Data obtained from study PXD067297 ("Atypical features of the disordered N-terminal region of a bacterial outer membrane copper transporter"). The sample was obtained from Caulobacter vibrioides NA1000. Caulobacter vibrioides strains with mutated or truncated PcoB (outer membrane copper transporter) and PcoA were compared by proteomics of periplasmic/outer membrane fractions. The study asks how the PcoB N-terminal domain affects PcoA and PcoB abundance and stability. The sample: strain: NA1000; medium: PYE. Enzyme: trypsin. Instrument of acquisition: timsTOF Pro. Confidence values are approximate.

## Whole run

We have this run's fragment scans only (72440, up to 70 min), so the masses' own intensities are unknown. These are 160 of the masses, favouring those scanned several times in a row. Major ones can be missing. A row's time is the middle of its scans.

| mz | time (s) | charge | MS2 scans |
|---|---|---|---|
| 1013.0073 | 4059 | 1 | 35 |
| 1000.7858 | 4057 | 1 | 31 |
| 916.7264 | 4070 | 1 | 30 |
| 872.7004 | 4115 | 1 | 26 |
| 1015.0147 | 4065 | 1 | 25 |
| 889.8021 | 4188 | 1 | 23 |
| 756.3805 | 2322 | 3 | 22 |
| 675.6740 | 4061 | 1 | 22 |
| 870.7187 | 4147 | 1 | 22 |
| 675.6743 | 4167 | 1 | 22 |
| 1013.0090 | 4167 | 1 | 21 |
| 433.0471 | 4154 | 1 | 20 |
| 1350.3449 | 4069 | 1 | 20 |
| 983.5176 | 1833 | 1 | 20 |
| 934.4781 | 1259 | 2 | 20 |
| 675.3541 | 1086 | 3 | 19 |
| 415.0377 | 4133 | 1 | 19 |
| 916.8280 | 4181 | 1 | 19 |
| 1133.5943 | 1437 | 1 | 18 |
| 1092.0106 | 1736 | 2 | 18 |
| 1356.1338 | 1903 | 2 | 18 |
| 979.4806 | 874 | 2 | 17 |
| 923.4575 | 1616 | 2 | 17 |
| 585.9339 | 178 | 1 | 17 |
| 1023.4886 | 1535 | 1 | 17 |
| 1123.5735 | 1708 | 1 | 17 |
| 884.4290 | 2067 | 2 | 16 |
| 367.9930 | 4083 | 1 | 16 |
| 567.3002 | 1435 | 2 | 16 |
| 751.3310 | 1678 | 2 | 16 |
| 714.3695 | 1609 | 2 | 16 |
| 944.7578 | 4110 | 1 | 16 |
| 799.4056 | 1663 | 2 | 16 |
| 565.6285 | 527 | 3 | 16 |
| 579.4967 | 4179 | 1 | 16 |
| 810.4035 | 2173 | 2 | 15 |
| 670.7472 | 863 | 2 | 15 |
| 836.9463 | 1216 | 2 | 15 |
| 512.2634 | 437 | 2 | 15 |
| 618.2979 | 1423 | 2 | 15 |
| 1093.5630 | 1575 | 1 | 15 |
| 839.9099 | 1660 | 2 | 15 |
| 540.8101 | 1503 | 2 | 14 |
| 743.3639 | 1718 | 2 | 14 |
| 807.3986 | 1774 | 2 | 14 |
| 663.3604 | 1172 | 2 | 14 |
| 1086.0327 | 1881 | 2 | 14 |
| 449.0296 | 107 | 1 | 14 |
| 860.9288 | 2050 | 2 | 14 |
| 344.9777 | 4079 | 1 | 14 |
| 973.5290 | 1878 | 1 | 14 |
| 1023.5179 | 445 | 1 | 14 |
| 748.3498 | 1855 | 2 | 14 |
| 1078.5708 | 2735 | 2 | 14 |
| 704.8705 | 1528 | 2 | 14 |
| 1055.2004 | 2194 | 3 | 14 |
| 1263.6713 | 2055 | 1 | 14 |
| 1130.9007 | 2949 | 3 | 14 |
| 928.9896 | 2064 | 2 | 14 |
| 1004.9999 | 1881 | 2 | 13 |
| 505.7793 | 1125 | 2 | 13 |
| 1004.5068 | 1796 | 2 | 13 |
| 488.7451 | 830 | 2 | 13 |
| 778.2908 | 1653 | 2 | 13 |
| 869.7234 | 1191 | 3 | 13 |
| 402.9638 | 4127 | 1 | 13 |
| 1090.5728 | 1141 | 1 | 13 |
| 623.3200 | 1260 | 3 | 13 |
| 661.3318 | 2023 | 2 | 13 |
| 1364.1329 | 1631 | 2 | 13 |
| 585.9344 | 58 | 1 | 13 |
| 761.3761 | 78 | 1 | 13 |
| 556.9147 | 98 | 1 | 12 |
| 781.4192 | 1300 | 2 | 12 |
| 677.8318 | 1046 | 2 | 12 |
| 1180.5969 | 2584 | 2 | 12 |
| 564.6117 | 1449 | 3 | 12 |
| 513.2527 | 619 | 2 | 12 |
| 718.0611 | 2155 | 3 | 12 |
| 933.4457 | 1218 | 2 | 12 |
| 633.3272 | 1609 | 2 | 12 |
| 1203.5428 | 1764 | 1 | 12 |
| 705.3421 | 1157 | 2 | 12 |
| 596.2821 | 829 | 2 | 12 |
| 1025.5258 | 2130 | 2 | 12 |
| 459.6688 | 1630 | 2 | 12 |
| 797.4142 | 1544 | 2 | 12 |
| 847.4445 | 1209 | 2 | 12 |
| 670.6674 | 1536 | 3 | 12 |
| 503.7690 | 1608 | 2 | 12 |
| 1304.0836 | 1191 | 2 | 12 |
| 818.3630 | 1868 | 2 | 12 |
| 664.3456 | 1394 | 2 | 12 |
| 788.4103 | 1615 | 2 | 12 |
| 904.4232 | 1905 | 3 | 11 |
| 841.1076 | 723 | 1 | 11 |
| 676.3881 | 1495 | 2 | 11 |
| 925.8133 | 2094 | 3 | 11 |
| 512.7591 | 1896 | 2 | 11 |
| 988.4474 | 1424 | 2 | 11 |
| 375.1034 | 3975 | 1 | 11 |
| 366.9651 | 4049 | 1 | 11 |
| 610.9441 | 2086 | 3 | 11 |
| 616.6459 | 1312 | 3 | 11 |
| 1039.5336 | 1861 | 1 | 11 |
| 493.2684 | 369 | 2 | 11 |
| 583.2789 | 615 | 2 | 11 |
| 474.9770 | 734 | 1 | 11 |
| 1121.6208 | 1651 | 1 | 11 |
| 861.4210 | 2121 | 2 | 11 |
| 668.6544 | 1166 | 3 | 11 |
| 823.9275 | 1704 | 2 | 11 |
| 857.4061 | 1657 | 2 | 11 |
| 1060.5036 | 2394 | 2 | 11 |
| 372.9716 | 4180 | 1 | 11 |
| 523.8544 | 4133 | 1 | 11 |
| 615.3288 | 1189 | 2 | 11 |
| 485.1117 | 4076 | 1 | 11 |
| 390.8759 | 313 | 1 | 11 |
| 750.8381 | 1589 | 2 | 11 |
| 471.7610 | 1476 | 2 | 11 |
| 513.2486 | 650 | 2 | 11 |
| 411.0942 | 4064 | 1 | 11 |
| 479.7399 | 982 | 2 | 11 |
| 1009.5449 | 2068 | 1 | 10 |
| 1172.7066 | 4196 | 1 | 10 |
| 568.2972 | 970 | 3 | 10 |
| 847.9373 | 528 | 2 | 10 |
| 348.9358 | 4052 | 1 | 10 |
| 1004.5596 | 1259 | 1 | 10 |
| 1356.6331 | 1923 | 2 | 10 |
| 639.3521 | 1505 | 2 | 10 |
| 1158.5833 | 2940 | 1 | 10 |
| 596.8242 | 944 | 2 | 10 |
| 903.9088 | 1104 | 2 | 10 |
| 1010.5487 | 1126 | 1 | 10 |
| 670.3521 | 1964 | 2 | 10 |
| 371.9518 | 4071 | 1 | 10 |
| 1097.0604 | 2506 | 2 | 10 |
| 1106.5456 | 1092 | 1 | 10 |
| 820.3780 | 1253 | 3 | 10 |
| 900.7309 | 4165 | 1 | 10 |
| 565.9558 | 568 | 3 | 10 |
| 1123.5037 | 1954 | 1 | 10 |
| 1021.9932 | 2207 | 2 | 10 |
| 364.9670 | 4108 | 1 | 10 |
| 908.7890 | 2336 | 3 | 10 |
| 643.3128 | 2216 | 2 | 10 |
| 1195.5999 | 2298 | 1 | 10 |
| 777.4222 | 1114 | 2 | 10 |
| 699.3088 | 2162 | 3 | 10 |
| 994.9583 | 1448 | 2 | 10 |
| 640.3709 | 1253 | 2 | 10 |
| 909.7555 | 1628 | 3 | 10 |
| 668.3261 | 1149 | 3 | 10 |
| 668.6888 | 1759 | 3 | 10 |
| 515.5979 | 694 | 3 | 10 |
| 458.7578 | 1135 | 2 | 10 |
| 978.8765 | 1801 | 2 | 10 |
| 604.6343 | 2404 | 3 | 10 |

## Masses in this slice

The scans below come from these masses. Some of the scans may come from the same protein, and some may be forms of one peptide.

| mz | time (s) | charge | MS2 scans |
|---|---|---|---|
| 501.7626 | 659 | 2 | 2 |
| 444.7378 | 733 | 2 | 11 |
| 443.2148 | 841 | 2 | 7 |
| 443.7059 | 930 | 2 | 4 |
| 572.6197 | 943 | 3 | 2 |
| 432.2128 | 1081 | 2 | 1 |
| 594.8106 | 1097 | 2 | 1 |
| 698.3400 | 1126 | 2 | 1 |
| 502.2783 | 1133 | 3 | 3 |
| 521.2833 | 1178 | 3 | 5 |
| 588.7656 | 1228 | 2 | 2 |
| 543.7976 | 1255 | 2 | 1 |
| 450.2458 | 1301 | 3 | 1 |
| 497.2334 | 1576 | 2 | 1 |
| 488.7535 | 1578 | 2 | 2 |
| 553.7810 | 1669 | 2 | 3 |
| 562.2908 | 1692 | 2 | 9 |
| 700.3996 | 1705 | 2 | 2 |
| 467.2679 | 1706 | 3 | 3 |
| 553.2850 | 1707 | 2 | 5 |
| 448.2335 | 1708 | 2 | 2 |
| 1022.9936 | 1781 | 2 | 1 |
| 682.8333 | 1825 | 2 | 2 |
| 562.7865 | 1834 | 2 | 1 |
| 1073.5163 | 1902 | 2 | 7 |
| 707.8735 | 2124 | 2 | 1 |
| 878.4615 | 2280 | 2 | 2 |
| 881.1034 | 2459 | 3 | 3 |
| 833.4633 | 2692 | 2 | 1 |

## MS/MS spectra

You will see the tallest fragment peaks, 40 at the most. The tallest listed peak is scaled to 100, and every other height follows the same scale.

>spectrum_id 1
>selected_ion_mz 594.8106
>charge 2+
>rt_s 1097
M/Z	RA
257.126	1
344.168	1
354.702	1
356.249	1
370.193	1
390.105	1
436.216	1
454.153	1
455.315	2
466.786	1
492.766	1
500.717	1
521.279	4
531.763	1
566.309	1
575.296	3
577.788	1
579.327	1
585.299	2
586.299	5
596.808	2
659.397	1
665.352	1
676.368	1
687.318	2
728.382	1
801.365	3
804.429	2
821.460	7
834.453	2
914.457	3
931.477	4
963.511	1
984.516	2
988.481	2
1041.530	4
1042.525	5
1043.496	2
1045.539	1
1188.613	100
Candidate peptides:
* FGYYRNLQK - 99%
Marked peaks: 821.460 -> y6, 984.516 -> y7, 492.766 -> y7²⁺, 1041.530 -> y8, 521.279 -> y8²⁺, 687.318 -> b5, 344.168 -> b5²⁺, 801.365 -> b6, 914.457 -> b7, 1042.525 -> b8, 804.429 -> y6-NH3, 586.299 -> precursor-NH3²⁺, 1188.613 -> precursor

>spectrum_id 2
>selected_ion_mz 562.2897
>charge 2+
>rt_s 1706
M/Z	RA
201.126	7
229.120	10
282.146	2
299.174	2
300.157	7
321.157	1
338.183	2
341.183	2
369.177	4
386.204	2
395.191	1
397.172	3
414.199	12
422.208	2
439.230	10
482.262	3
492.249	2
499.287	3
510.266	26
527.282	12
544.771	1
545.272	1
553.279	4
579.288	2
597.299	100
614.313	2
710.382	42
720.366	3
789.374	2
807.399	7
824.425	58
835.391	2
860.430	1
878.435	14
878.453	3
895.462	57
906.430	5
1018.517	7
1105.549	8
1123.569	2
Candidate peptides:
* DLANLSATYR - 99%
Marked peaks: 338.183 -> y2, 439.230 -> y3, 510.266 -> y4, 597.299 -> y5, 710.382 -> y6, 824.425 -> y7, 895.462 -> y8, 229.120 -> b2, 300.157 -> b3, 414.199 -> b4, 527.282 -> b5, 614.313 -> b6, 321.157 -> y2-NH3, 579.288 -> y5-H2O, 807.399 -> y7-NH3, 878.435 -> y8-NH3, 282.146 -> b3-H2O, 397.172 -> b4-NH3, 201.126 -> a2, 386.204 -> a4, 499.287 -> a5, 553.279 -> precursor-H2O²⁺, 1123.569 -> precursor, 299.174 -> int LAN

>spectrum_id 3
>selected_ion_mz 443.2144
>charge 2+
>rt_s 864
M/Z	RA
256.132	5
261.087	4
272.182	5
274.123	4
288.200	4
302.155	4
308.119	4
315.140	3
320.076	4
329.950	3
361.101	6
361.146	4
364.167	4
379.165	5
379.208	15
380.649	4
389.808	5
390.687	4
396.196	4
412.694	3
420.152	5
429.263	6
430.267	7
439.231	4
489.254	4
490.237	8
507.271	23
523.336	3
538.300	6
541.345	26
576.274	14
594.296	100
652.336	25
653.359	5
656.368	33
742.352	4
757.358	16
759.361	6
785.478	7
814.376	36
Candidate peptides:
* AGYSQGFR - 99%
Marked peaks: 379.208 -> y3, 507.271 -> y4, 594.296 -> y5, 757.358 -> y6, 814.376 -> y7, 379.165 -> b4, 489.254 -> y4-H2O, 490.237 -> y4-NH3, 274.123 -> b3-H2O, 361.146 -> b4-H2O

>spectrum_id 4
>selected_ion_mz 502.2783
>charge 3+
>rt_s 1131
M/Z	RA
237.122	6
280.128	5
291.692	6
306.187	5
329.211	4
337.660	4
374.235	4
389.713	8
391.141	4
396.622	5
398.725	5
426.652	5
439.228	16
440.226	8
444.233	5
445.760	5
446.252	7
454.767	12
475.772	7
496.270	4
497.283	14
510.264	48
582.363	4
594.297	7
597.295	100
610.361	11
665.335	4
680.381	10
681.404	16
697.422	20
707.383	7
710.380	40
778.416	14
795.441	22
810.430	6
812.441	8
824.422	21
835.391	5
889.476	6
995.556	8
Relative to scan 2, this peptide measures about 381.25 Da heavier. Recurring here: that scan's y3, y4, y5, y6 and y7. Shifted by that mass: that scan's b2 to 610.361 (b5 here), b3 to 681.404 (b6 here), b4 to 795.441 (b7 here), b6 to 995.556 (b9 here).
Candidate peptides:
* RPKDLANLSATYR - 99%
Marked peaks: 439.228 -> y3, 510.264 -> y4, 597.295 -> y5, 710.380 -> y6, 824.422 -> y7, 497.283 -> b4, 610.361 -> b5, 681.404 -> b6, 795.441 -> b7, 454.767 -> b8²⁺, 995.556 -> b9, 778.416 -> b7-NH3, 389.713 -> b7-NH3²⁺, 445.760 -> b8-H2O²⁺, 446.252 -> b8-NH3²⁺, 496.270 -> precursor-H2O³⁺

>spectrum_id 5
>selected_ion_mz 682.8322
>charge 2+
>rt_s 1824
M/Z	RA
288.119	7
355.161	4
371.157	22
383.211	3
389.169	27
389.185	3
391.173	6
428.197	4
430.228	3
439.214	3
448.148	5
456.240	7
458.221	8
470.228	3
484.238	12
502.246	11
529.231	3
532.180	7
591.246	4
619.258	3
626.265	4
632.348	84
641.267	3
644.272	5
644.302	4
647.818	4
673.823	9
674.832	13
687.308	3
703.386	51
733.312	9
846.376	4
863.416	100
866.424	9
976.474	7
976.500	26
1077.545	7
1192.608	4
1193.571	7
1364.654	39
Candidate peptides:
* ATDTIC[Carbamidomethyl]APGGVFR - 90%
Marked peaks: 632.348 -> y6, 703.386 -> y7, 863.416 -> y8, 976.500 -> y9, 1077.545 -> y10, 288.119 -> b3, 389.169 -> b4, 502.246 -> b5, 733.312 -> b7, 371.157 -> b4-H2O, 484.238 -> b5-H2O, 644.272 -> b6-H2O, 673.823 -> precursor-H2O²⁺, 1364.654 -> precursor

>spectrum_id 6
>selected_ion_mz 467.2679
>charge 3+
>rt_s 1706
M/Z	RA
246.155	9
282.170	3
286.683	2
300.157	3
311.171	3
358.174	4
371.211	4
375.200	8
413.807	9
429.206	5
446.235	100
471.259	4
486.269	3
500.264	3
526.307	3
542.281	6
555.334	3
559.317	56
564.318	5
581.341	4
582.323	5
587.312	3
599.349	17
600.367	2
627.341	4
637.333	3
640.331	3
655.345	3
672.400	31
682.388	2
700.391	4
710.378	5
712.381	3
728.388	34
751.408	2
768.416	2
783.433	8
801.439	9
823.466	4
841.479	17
Candidate peptides:
* TKAQGLELIAEAR - 99%
Marked peaks: 246.155 -> y2, 375.200 -> y3, 446.235 -> y4, 559.317 -> y5, 672.400 -> y6, 801.439 -> y7, 486.269 -> b5, 599.349 -> b6, 728.388 -> b7, 841.479 -> b8, 358.174 -> y3-NH3, 429.206 -> y4-NH3, 783.433 -> y7-H2O, 581.341 -> b6-H2O, 582.323 -> b6-NH3, 710.378 -> b7-H2O, 823.466 -> b8-H2O, 700.391 -> precursor²⁺, 300.157 -> int GLE

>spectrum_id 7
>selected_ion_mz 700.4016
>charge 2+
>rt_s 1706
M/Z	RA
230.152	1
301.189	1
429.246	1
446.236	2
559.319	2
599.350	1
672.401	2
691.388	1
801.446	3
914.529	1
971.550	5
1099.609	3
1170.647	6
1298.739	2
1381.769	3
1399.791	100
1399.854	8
The same neutral mass as scan 6, at another charge and at about the same time. Shared peaks include scan 6's b6, y4, y5, y6 and y7.
Candidate peptides:
* TKAQGLELIAEAR - 99%
Marked peaks: 446.236 -> y4, 559.319 -> y5, 672.401 -> y6, 801.446 -> y7, 914.529 -> y8, 971.550 -> y9, 1099.609 -> y10, 1170.647 -> y11, 1298.739 -> y12, 230.152 -> b2, 301.189 -> b3, 429.246 -> b4, 599.350 -> b6, 691.388 -> precursor-H2O²⁺, 1399.791 -> precursor

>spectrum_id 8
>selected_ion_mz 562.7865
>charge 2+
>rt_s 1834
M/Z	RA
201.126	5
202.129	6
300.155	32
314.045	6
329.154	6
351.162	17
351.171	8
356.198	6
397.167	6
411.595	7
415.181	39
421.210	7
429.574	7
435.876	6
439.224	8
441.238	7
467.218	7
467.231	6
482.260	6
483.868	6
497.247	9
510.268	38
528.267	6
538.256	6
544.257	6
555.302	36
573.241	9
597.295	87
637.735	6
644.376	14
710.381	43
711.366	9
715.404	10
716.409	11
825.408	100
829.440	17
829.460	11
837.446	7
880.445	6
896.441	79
Compared with scan 2, the neutral mass is about 0.99 Da heavier. Recurring here: that scan's b3, y3, y4, y5 and y6. Shifted by that mass: that scan's b5 to 528.267, y7 to 825.408, y8 to 896.441.
Candidate peptides:
* DLAN[Deamidated]LSATYR - 90%
Marked peaks: 439.224 -> y3, 510.268 -> y4, 597.295 -> y5, 710.381 -> y6, 825.408 -> y7, 896.441 -> y8, 300.155 -> b3, 415.181 -> b4, 528.267 -> b5, 397.167 -> b4-H2O, 201.126 -> a2

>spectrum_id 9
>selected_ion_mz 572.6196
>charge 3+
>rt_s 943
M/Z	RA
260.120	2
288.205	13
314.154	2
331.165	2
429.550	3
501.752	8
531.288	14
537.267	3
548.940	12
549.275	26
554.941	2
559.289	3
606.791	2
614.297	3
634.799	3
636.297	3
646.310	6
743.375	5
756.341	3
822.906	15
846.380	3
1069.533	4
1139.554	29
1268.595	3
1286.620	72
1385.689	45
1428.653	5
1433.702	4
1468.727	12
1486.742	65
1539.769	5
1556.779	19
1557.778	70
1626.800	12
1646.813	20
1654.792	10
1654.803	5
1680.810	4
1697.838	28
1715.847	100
Candidate peptides:
* ASATVFHREADNEIR - 99%
Marked peaks: 288.205 -> y2, 531.288 -> y4, 646.310 -> y5, 501.752 -> y8²⁺, 1139.554 -> y9, 1286.620 -> y10, 1385.689 -> y11, 1486.742 -> y12, 1557.778 -> y13, 822.906 -> y14²⁺, 548.940 -> y14³⁺, 331.165 -> b4, 1428.653 -> b13, 1468.727 -> y12-H2O, 1539.769 -> y13-H2O, 1626.800 -> y14-H2O, 559.289 -> b6-H2O, 1715.847 -> precursor

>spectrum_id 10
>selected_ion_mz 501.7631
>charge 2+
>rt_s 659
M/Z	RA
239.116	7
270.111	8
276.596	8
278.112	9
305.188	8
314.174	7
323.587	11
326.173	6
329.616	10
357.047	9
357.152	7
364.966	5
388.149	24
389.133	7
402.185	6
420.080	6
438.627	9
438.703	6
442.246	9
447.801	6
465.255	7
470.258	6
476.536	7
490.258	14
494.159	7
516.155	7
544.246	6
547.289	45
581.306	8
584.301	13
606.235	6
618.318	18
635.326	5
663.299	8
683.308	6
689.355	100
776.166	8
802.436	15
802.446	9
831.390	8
Candidate peptides:
* AELAAGANTGK - 99%
Marked peaks: 305.188 -> y3, 490.258 -> y5, 547.289 -> y6, 618.318 -> y7, 689.355 -> y8, 802.446 -> y9, 314.174 -> b3, 584.301 -> b7

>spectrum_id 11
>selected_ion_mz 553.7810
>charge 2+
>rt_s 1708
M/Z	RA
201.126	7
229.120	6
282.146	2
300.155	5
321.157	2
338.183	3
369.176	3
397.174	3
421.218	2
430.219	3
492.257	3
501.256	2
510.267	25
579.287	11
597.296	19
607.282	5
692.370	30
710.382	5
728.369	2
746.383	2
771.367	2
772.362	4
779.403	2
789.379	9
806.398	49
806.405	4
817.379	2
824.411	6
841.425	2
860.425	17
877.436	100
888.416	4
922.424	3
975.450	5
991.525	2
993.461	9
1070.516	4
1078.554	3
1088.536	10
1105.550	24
Candidate peptides:
* DLAN[Ammonia-loss]LSATYR - 40%
* other - 60%
Marked peaks: 338.183 -> y2, 510.267 -> y4, 710.382 -> y6, 991.525 -> y9, 229.120 -> b2, 300.155 -> b3, 397.174 -> b4, 597.296 -> b6, 321.157 -> y2-NH3, 421.218 -> y3-H2O, 492.257 -> y4-H2O, 692.370 -> y6-H2O, 789.379 -> y7-H2O, 860.425 -> y8-H2O, 282.146 -> b3-H2O, 579.287 -> b6-H2O, 201.126 -> a2, 369.176 -> a4

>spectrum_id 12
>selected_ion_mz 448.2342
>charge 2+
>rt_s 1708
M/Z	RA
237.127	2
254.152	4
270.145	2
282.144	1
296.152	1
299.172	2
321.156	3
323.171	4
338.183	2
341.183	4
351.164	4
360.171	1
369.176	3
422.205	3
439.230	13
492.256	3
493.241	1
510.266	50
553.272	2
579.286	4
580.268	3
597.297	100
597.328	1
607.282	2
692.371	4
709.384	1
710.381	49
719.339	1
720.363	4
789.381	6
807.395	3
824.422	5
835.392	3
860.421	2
Against scan 2, the neutral mass is about 228.11 Da lighter. The peaks in common include that scan's y2, y3, y4, y5, y6 and y7. Shifted by that mass: that scan's b5 to 299.172 (b3 here).
Candidate peptides:
* ANLSATYR - 99%
Marked peaks: 338.183 -> y2, 439.230 -> y3, 510.266 -> y4, 597.297 -> y5, 710.381 -> y6, 824.422 -> y7, 299.172 -> b3, 321.156 -> y2-NH3, 422.205 -> y3-NH3, 492.256 -> y4-H2O, 493.241 -> y4-NH3, 579.286 -> y5-H2O, 580.268 -> y5-NH3, 692.371 -> y6-H2O, 807.395 -> y7-NH3, 282.144 -> b3-NH3, 369.176 -> b4-NH3

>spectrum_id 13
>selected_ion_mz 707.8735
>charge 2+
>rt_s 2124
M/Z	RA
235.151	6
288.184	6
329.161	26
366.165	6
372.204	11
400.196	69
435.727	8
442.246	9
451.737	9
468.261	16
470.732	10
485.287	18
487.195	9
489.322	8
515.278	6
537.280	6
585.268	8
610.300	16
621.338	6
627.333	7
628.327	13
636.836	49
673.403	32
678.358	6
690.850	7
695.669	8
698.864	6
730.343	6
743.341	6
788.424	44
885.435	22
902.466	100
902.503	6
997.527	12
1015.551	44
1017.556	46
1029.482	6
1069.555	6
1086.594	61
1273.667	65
Candidate peptides:
* AAWALNDNATVLR - 99%
Marked peaks: 673.403 -> y6, 788.424 -> y7, 902.466 -> y8, 451.737 -> y8²⁺, 1015.551 -> y9, 1086.594 -> y10, 636.836 -> y11²⁺, 329.161 -> b3, 400.196 -> b4, 885.435 -> y8-NH3, 1069.555 -> y10-NH3, 628.327 -> y11-NH3²⁺, 610.300 -> b6-NH3, 372.204 -> a4, 698.864 -> precursor-H2O²⁺, 442.246 -> int AWAL

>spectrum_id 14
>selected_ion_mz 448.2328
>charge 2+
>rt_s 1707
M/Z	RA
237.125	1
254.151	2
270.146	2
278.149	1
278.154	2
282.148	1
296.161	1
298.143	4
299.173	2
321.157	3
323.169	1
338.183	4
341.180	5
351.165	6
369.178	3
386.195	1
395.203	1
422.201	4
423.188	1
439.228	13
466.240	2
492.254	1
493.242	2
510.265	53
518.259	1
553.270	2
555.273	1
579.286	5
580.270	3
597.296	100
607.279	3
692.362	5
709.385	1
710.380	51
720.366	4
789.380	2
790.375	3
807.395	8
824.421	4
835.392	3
The same precursor as scan 12 and at about the same time. The peaks in common include that scan's b3, y2, y3, y4, y5, y6 and y7.
Candidate peptides:
* ANLSATYR - 99%
Marked peaks: 338.183 -> y2, 439.228 -> y3, 510.265 -> y4, 597.296 -> y5, 710.380 -> y6, 824.421 -> y7, 299.173 -> b3, 321.157 -> y2-NH3, 422.201 -> y3-NH3, 492.254 -> y4-H2O, 493.242 -> y4-NH3, 579.286 -> y5-H2O, 580.270 -> y5-NH3, 807.395 -> y7-NH3, 369.178 -> b4-NH3, 423.188 -> int SATY

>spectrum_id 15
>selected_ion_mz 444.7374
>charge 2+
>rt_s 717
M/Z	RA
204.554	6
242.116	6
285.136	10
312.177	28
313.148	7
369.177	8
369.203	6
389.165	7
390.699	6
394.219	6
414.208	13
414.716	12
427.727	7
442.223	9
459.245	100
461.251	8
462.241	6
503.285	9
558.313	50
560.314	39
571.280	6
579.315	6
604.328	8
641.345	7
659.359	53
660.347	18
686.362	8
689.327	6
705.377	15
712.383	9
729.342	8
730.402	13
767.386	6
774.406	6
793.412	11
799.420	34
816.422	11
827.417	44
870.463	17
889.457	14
Compared with scan 9, the neutral mass is about 827.38 Da lighter. Moved by the same mass: that scan's y9 to 312.177 (y2 here), y10 to 459.245 (y3 here), y11 to 558.313 (y4 here), y12 to 659.359 (y5 here), y13 to 730.402 (y6 here).
Candidate peptides:
* ASATVFHR - 99%
Marked peaks: 312.177 -> y2, 459.245 -> y3, 558.313 -> y4, 659.359 -> y5, 730.402 -> y6, 442.223 -> y3-NH3, 641.345 -> y5-H2O, 712.383 -> y6-H2O, 799.420 -> y7-H2O, 313.148 -> b4-H2O, 285.136 -> int FH

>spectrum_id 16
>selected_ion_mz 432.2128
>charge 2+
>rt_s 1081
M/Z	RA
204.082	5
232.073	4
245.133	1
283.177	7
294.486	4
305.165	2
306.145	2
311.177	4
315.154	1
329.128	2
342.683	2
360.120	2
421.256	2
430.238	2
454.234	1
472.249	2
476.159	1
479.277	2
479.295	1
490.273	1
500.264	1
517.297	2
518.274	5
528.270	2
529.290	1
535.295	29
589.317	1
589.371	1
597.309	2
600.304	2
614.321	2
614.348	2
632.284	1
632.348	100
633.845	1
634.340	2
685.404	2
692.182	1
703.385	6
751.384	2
Against scan 5, the neutral mass is about 501.24 Da lighter. Shared peaks include scan 5's y6 and y7. Moved by the same mass: scan 5's b7 to 232.073 (b2 here).
Candidate peptides:
* C[Carbamidomethyl]APGGVFR - 95%
Marked peaks: 421.256 -> y3, 535.295 -> y5, 632.348 -> y6, 703.385 -> y7, 232.073 -> b2, 329.128 -> b3, 305.165 -> y2-NH3, 518.274 -> y5-NH3, 204.082 -> a2

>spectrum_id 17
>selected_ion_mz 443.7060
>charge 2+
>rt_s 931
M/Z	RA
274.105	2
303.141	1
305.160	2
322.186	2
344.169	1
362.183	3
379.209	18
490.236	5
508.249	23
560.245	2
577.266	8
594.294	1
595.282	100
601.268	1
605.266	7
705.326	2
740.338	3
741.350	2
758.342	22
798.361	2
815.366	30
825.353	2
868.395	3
Compared with scan 3, this peptide measures about 0.98 Da heavier. The peaks in common include that scan's y3. Moved by the same mass: that scan's y4 to 508.249, y5 to 595.282, y6 to 758.342, y7 to 815.366.
Candidate peptides:
* AGYSQ[Deamidated]GFR - 99%
Marked peaks: 322.186 -> y2, 379.209 -> y3, 508.249 -> y4, 595.282 -> y5, 758.342 -> y6, 815.366 -> y7, 305.160 -> y2-NH3, 362.183 -> y3-NH3, 490.236 -> y4-H2O, 577.266 -> y5-H2O, 740.338 -> y6-H2O

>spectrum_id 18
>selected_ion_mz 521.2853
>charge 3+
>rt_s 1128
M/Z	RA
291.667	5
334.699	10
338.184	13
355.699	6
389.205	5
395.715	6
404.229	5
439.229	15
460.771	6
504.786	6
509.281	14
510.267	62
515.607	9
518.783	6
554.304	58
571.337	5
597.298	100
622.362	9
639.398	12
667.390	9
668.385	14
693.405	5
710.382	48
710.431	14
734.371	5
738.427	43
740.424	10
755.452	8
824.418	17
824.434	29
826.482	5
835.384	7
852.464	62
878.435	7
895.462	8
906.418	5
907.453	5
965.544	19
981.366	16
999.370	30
Compared with scan 4, this peptide measures about 57.02 Da heavier. The peaks in common include scan 4's y3, y4, y5, y6 and y7. Moved by the same mass: that scan's b4 to 554.304, b5 to 667.390, b6 to 738.427, b7 to 852.464.
Candidate peptides:
* RPK[Carbamidomethyl]DLANLSATYR - 70%
* other - 30%
Marked peaks: 338.184 -> y2, 439.229 -> y3, 510.267 -> y4, 597.298 -> y5, 710.382 -> y6, 355.699 -> y6²⁺, 824.418 -> y7, 895.462 -> y8, 504.786 -> y9²⁺, 554.304 -> b4, 667.390 -> b5, 738.427 -> b6, 852.464 -> b7, 965.544 -> b8, 878.435 -> y8-NH3, 710.431 -> a6, 515.607 -> precursor-NH3³⁺

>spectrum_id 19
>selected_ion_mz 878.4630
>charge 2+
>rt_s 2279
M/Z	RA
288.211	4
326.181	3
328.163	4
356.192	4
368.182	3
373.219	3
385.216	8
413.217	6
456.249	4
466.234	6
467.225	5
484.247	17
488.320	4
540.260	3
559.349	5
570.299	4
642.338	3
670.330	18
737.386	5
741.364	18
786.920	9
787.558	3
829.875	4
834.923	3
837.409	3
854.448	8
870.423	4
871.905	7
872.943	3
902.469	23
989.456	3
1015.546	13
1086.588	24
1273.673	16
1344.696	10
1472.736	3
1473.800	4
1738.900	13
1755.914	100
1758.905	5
Compared with scan 13, the neutral mass is about 341.18 Da heavier. Recurring here: scan 13's y8, y9 and y10. Moved by the same mass: that scan's b3 to 670.330 (b7 here), b4 to 741.364 (b8 here).
Candidate peptides:
* GQVGAAWALNDNATVLR - 90%
Marked peaks: 488.320 -> y4, 559.349 -> y5, 902.469 -> y8, 1015.546 -> y9, 1086.588 -> y10, 413.217 -> b5, 484.247 -> b6, 670.330 -> b7, 741.364 -> b8, 854.448 -> b9, 466.234 -> b6-H2O, 467.225 -> b6-NH3, 837.409 -> b9-NH3, 385.216 -> a5, 642.338 -> a7, 1755.914 -> precursor, 356.192 -> int QVGA

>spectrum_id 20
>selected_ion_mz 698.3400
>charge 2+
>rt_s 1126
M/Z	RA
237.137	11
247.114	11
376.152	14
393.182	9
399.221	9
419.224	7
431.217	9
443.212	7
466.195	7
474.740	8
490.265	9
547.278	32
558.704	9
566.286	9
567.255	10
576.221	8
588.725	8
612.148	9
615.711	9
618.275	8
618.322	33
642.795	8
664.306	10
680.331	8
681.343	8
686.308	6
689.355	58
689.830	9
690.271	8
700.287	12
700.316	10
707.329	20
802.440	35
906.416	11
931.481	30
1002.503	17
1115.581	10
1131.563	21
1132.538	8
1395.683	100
Compared with scan 10, the neutral mass is about 393.15 Da heavier. The peaks in common include that scan's y5, y6, y7, y8 and y9. Moved by the same mass: scan 10's b3 to 707.329 (b6 here).
Candidate peptides:
* YTEAELAAGANTGK - 99%
Marked peaks: 419.224 -> y4, 490.265 -> y5, 547.278 -> y6, 618.322 -> y7, 689.355 -> y8, 802.440 -> y9, 931.481 -> y10, 1002.503 -> y11, 1131.563 -> y12, 566.286 -> y12²⁺, 707.329 -> b6, 906.416 -> b9, 376.152 -> b3-H2O, 576.221 -> b5-H2O, 689.830 -> precursor-NH3²⁺, 443.212 -> int EAEL

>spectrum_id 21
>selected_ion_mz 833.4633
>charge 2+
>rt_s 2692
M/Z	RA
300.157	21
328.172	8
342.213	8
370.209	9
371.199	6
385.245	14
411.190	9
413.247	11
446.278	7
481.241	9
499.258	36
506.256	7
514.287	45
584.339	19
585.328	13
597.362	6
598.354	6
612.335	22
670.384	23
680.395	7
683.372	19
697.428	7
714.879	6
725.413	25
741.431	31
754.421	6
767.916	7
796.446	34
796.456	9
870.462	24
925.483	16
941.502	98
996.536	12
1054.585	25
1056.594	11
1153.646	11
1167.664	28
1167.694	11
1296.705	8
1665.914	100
Candidate peptides:
* AQGLELIAEARPVEGL - 99%
Marked peaks: 514.287 -> y5, 670.384 -> y6, 741.431 -> y7, 870.462 -> y8, 941.502 -> y9, 1054.585 -> y10, 1167.664 -> y11, 584.339 -> y11²⁺, 1296.705 -> y12, 370.209 -> b4, 499.258 -> b5, 612.335 -> b6, 725.413 -> b7, 796.456 -> b8, 925.483 -> b9, 996.536 -> b10, 767.916 -> b15²⁺, 300.157 -> y3-H2O, 481.241 -> b5-H2O, 342.213 -> a4, 1665.914 -> precursor

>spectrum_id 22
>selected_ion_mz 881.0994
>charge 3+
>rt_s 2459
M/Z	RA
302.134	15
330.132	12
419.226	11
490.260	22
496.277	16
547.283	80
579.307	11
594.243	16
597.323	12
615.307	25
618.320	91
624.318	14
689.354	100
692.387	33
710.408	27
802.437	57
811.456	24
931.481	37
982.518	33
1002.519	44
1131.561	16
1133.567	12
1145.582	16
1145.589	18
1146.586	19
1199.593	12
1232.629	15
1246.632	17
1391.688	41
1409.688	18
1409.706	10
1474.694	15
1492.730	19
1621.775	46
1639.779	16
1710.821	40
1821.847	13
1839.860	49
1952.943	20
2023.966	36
Relative to scan 20, this peptide measures about 1245.61 Da heavier. Recurring here: scan 20's y5, y6, y7, y8, y9, y10, y11 and y12. Shifted by that mass: scan 20's b6 to 1952.943 (b18 here).
Candidate peptides:
* PVEGLTITGNYTYTEAELAAGANTGK - 99%
Marked peaks: 419.226 -> y4, 490.260 -> y5, 547.283 -> y6, 618.320 -> y7, 689.354 -> y8, 802.437 -> y9, 931.481 -> y10, 1002.519 -> y11, 1131.561 -> y12, 496.277 -> b5, 597.323 -> b6, 710.408 -> b7, 811.456 -> b8, 982.518 -> b10, 1145.582 -> b11, 1246.632 -> b12, 1409.688 -> b13, 1639.779 -> b15, 1710.821 -> b16, 1839.860 -> b17, 1952.943 -> b18, 2023.966 -> b19, 579.307 -> b6-H2O, 692.387 -> b7-H2O, 1391.688 -> b13-H2O, 1492.730 -> b14-H2O, 1621.775 -> b15-H2O, 1821.847 -> b17-H2O, 302.134 -> int TEA, 1146.586 -> b11 iso1

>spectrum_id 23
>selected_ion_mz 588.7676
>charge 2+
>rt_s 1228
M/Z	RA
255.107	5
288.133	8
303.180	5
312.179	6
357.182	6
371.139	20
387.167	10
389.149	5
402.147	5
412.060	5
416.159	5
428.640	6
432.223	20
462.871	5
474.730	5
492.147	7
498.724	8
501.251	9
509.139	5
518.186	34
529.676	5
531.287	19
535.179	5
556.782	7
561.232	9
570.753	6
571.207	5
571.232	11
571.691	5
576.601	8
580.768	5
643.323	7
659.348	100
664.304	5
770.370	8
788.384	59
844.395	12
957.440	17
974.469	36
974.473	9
Candidate peptides:
* DSWEAGVEQR - 99%
Marked peaks: 303.180 -> y2, 432.223 -> y3, 531.287 -> y4, 659.348 -> y6, 788.384 -> y7, 974.469 -> y8, 389.149 -> b3, 518.186 -> b4, 770.370 -> y7-H2O, 957.440 -> y8-NH3, 371.139 -> b3-H2O, 571.207 -> b5-H2O, 387.167 -> int WEA

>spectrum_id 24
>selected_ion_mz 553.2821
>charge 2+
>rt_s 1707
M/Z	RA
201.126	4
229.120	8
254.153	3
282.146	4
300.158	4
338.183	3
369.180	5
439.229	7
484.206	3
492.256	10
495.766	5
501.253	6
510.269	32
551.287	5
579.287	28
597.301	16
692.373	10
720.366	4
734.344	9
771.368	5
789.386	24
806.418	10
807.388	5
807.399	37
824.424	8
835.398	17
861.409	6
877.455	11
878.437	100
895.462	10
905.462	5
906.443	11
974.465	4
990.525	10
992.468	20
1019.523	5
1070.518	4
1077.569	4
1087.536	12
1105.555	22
Against scan 2, this peptide measures about 18.02 Da lighter. The peaks in common include scan 2's b2, b3, y2, y3 and y4. Shifted by that mass: that scan's y5 to 579.287, y6 to 692.373, y7 to 806.418, y8 to 877.455.
Candidate peptides:
* DLANLS[Dehydrated]ATYR - 75%
* other - 25%
Marked peaks: 338.183 -> y2, 439.229 -> y3, 510.269 -> y4, 579.287 -> y5, 692.373 -> y6, 806.418 -> y7, 877.455 -> y8, 990.525 -> y9, 495.766 -> y9²⁺, 229.120 -> b2, 300.158 -> b3, 492.256 -> y4-H2O, 789.386 -> y7-NH3, 282.146 -> b3-H2O, 201.126 -> a2

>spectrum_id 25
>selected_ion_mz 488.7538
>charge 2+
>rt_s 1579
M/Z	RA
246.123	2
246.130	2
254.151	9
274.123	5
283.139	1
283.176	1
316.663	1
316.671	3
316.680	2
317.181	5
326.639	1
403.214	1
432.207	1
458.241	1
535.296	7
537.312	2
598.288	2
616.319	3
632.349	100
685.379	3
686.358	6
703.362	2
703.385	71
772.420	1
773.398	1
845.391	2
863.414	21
Candidate peptides:
* LC[Carbamidomethyl]APGGVFR - 50%
* IC[Carbamidomethyl]APGGVFR - 50%
These differ only by I and L, which have the same mass.
Marked peaks (top candidate): 535.296 -> y5, 632.349 -> y6, 316.680 -> y6²⁺, 703.385 -> y7, 863.414 -> y8, 432.207 -> y8²⁺, 274.123 -> b2, 686.358 -> y7-NH3, 283.139 -> int APGG

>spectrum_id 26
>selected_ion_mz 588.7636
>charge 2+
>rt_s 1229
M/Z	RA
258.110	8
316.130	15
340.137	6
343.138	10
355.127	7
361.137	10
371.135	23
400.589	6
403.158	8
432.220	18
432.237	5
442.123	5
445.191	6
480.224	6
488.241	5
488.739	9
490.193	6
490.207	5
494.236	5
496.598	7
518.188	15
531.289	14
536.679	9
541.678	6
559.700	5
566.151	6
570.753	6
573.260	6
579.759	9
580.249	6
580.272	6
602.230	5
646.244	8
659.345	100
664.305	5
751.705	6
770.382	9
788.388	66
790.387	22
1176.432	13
Same precursor as scan 23 and at about the same time. The peaks in common include scan 23's b4, y3, y4, y6 and y7.
Candidate peptides:
* DSWEAGVEQR - 75%
* other - 25%
Marked peaks: 432.220 -> y3, 531.289 -> y4, 659.345 -> y6, 788.388 -> y7, 518.188 -> b4, 646.244 -> b6, 770.382 -> y7-H2O, 371.135 -> b3-H2O, 490.193 -> a4, 579.759 -> precursor-H2O²⁺, 580.249 -> precursor-NH3²⁺, 258.110 -> int EQ, 316.130 -> int WE, 403.158 -> int SWE

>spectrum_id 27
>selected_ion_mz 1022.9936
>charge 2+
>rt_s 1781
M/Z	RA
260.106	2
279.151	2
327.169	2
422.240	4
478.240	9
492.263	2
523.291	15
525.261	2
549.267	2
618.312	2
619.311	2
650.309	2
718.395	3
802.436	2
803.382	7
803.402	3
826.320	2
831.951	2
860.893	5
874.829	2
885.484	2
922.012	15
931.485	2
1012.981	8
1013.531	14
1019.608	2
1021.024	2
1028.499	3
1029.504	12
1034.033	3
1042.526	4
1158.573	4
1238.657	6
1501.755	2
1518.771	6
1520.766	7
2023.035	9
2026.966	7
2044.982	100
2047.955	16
Against scan 22, the neutral mass is about 596.30 Da lighter. Shared peaks include that scan's y7, y9 and y10. Shifted by that mass: scan 22's b11 to 549.267 (b5 here).
Candidate peptides:
* ITGNYTYTEAELAAGANTGK - 85%
* other - 15%
Marked peaks: 618.312 -> y7, 802.436 -> y9, 931.485 -> y10, 549.267 -> b5, 650.309 -> b6

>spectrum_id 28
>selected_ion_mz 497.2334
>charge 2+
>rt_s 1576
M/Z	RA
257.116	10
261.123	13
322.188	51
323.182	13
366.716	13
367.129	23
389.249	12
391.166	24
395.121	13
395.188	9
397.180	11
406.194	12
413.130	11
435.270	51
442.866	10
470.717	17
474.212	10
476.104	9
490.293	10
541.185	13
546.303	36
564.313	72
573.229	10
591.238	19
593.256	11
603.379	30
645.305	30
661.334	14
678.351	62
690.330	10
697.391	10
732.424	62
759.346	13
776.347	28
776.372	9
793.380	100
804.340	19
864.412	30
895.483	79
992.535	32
Candidate peptides:
* EADNEIRF - 99%
Marked peaks: 322.188 -> y2, 435.270 -> y3, 564.313 -> y4, 678.351 -> y5, 793.380 -> y6, 864.412 -> y7, 546.303 -> y4-H2O, 661.334 -> y5-NH3, 776.347 -> y6-NH3, 413.130 -> b4-NH3, 541.185 -> b5-H2O

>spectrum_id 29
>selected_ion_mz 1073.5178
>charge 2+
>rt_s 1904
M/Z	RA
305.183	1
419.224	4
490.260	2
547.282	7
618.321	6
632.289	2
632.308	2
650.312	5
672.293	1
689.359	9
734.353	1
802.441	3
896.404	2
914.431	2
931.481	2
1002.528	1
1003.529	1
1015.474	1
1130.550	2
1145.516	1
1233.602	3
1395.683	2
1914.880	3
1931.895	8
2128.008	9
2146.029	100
Relative to scan 27, the neutral mass is about 101.05 Da heavier. Shared peaks include that scan's y7, y9 and y10. Moved by the same mass: that scan's b5 to 650.312 (b6 here).
Candidate peptides:
* TITGNYTYTEAELAAGANTGK - 99%
Marked peaks: 305.183 -> y3, 419.224 -> y4, 490.260 -> y5, 547.282 -> y6, 618.321 -> y7, 689.359 -> y8, 802.441 -> y9, 931.481 -> y10, 1002.528 -> y11, 1395.683 -> y14, 1931.895 -> y19, 650.312 -> b6, 914.431 -> b8, 1015.474 -> b9, 1914.880 -> y19-NH3, 632.308 -> b6-H2O, 896.404 -> b8-H2O, 2146.029 -> precursor, 1003.529 -> y11 iso1

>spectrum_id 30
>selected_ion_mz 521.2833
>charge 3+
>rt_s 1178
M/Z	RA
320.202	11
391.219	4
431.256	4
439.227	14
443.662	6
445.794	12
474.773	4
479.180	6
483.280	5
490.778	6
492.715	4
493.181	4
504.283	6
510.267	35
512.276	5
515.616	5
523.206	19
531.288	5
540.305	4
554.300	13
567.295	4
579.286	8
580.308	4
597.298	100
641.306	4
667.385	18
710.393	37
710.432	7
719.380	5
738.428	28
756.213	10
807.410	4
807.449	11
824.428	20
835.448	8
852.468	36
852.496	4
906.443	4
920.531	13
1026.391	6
Against scan 4, this peptide measures about 57.02 Da heavier. The peaks in common include that scan's y3, y4, y5, y6 and y7. Moved by the same mass, divided by the ion's charge: that scan's b4 to 554.300, b5 to 667.385, b6 to 738.428, b7 to 852.468, b8²⁺ to 483.280.
Candidate peptides:
* RPK[Carbamidomethyl]DLANLSATYR - 70%
* other - 30%
Marked peaks: 439.227 -> y3, 510.267 -> y4, 597.298 -> y5, 710.393 -> y6, 824.428 -> y7, 554.300 -> b4, 667.385 -> b5, 738.428 -> b6, 852.468 -> b7, 483.280 -> b8²⁺, 579.286 -> y5-H2O, 807.410 -> y7-NH3, 835.448 -> b7-NH3, 474.773 -> b8-NH3²⁺, 710.432 -> a6, 515.616 -> precursor-NH3³⁺

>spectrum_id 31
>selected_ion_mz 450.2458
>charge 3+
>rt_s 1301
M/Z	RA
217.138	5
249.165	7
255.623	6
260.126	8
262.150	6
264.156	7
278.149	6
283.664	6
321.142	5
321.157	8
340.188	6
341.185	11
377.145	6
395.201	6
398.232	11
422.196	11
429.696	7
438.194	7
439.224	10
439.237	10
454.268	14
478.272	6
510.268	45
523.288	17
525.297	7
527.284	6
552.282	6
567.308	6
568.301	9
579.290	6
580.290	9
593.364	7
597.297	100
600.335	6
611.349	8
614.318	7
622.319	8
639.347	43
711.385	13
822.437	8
Against scan 4, the neutral mass is about 156.10 Da lighter. Shared peaks include scan 4's y3, y4 and y5. Shifted by that mass: that scan's b4 to 341.185 (b3 here), b5 to 454.268 (b4 here), b6 to 525.297 (b5 here), b7 to 639.347 (b6 here).
Candidate peptides:
* PKDLANLSATYR - 99%
Marked peaks: 439.224 -> y3, 510.268 -> y4, 597.297 -> y5, 341.185 -> b3, 454.268 -> b4, 525.297 -> b5, 639.347 -> b6, 321.157 -> y2-NH3, 422.196 -> y3-NH3, 579.290 -> y5-H2O, 622.319 -> b6-NH3, 822.437 -> b8-NH3, 611.349 -> a6, 260.126 -> int SAT

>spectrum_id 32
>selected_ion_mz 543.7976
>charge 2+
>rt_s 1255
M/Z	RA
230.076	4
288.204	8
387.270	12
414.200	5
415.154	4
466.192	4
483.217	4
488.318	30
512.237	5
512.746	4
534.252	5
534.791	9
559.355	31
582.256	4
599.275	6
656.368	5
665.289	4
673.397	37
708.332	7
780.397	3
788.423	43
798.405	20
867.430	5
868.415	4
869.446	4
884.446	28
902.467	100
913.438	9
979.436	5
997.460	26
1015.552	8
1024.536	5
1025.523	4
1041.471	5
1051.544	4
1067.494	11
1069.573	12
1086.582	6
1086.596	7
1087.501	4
Relative to scan 13, this peptide measures about 328.15 Da lighter. Recurring here: that scan's y6, y7, y8 and y9.
Candidate peptides:
* ALNDNATVLR - 99%
Marked peaks: 288.204 -> y2, 387.270 -> y3, 488.318 -> y4, 559.355 -> y5, 673.397 -> y6, 788.423 -> y7, 902.467 -> y8, 1015.552 -> y9, 414.200 -> b4, 599.275 -> b6, 656.368 -> y6-NH3, 582.256 -> b6-NH3, 534.791 -> precursor-H2O²⁺, 1086.582 -> precursor, 230.076 -> int ND, 415.154 -> int NDNA

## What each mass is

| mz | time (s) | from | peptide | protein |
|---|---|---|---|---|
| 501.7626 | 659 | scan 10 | AELAAGANTGK | Vitamin B12 receptor (A0A0H3C7I0) |
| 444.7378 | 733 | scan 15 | ASATVFHR | Vitamin B12 receptor (A0A0H3C7I0) |
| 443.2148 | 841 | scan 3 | AGYSQGFR | Vitamin B12 receptor (A0A0H3C7I0) |
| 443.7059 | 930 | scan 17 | AGYSQ[Deamidated]GFR | Vitamin B12 receptor (A0A0H3C7I0) |
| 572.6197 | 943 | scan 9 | ASATVFHREADNEIR | Vitamin B12 receptor (A0A0H3C7I0) |
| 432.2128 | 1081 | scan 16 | C[Carbamidomethyl]APGGVFR | Vitamin B12 receptor (A0A0H3C7I0) |
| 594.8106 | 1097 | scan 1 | FGYYRNLQK | Vitamin B12 receptor (A0A0H3C7I0) |
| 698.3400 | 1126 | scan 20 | YTEAELAAGANTGK | Vitamin B12 receptor (A0A0H3C7I0) |
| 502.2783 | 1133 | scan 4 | RPKDLANLSATYR | Vitamin B12 receptor (A0A0H3C7I0) |
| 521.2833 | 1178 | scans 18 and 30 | RPK[Carbamidomethyl]DLANLSATYR (uncertain) | Vitamin B12 receptor (A0A0H3C7I0), if the peptide is right |
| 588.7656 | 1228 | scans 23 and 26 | DSWEAGVEQR | Vitamin B12 receptor (A0A0H3C7I0) |
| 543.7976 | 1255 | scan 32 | ALNDNATVLR | Vitamin B12 receptor (A0A0H3C7I0) |
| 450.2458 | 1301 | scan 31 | PKDLANLSATYR | Vitamin B12 receptor (A0A0H3C7I0) |
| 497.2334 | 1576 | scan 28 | EADNEIRF | Vitamin B12 receptor (A0A0H3C7I0) |
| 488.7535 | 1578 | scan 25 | LC[Carbamidomethyl]APGGVFR (I or L uncertain) | Vitamin B12 receptor (A0A0H3C7I0) |
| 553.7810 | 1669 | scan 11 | DLAN[Ammonia-loss]LSATYR (only a guess) | Vitamin B12 receptor (A0A0H3C7I0), if the peptide is right |
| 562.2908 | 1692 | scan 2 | DLANLSATYR | Vitamin B12 receptor (A0A0H3C7I0) |
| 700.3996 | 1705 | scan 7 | TKAQGLELIAEAR | Vitamin B12 receptor (A0A0H3C7I0) |
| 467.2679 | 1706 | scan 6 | TKAQGLELIAEAR | Vitamin B12 receptor (A0A0H3C7I0) |
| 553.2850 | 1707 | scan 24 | DLANLS[Dehydrated]ATYR (uncertain) | Vitamin B12 receptor (A0A0H3C7I0), if the peptide is right |
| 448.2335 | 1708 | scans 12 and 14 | ANLSATYR | Vitamin B12 receptor (A0A0H3C7I0) |
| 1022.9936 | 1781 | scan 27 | ITGNYTYTEAELAAGANTGK | Vitamin B12 receptor (A0A0H3C7I0) |
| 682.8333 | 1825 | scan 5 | ATDTIC[Carbamidomethyl]APGGVFR | Vitamin B12 receptor (A0A0H3C7I0) |
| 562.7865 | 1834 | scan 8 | DLAN[Deamidated]LSATYR | Vitamin B12 receptor (A0A0H3C7I0) |
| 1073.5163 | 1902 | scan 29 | TITGNYTYTEAELAAGANTGK | Vitamin B12 receptor (A0A0H3C7I0) |
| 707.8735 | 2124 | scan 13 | AAWALNDNATVLR | Vitamin B12 receptor (A0A0H3C7I0) |
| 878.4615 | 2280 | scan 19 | GQVGAAWALNDNATVLR | Vitamin B12 receptor (A0A0H3C7I0) |
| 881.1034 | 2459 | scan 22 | PVEGLTITGNYTYTEAELAAGANTGK | Vitamin B12 receptor (A0A0H3C7I0) |
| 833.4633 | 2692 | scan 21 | AQGLELIAEARPVEGL | Vitamin B12 receptor (A0A0H3C7I0) |

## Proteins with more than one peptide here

- Scans 1, 2, 3, 4, 5, 6, 7, 8, 9, 10, 12, 13, 14, 15, 16, 17, 19, 20, 21, 22, 23, 25, 27, 28, 29, 31 and 32: 23 peptides of Vitamin B12 receptor (CCNA_01826, A0A0H3C7I0). These scans cover residues 408-432, 454-463, 471-486, 493-553 and 558-570 of its 650 residues. Scans 11, 18, 24, 26 and 30 may belong here too.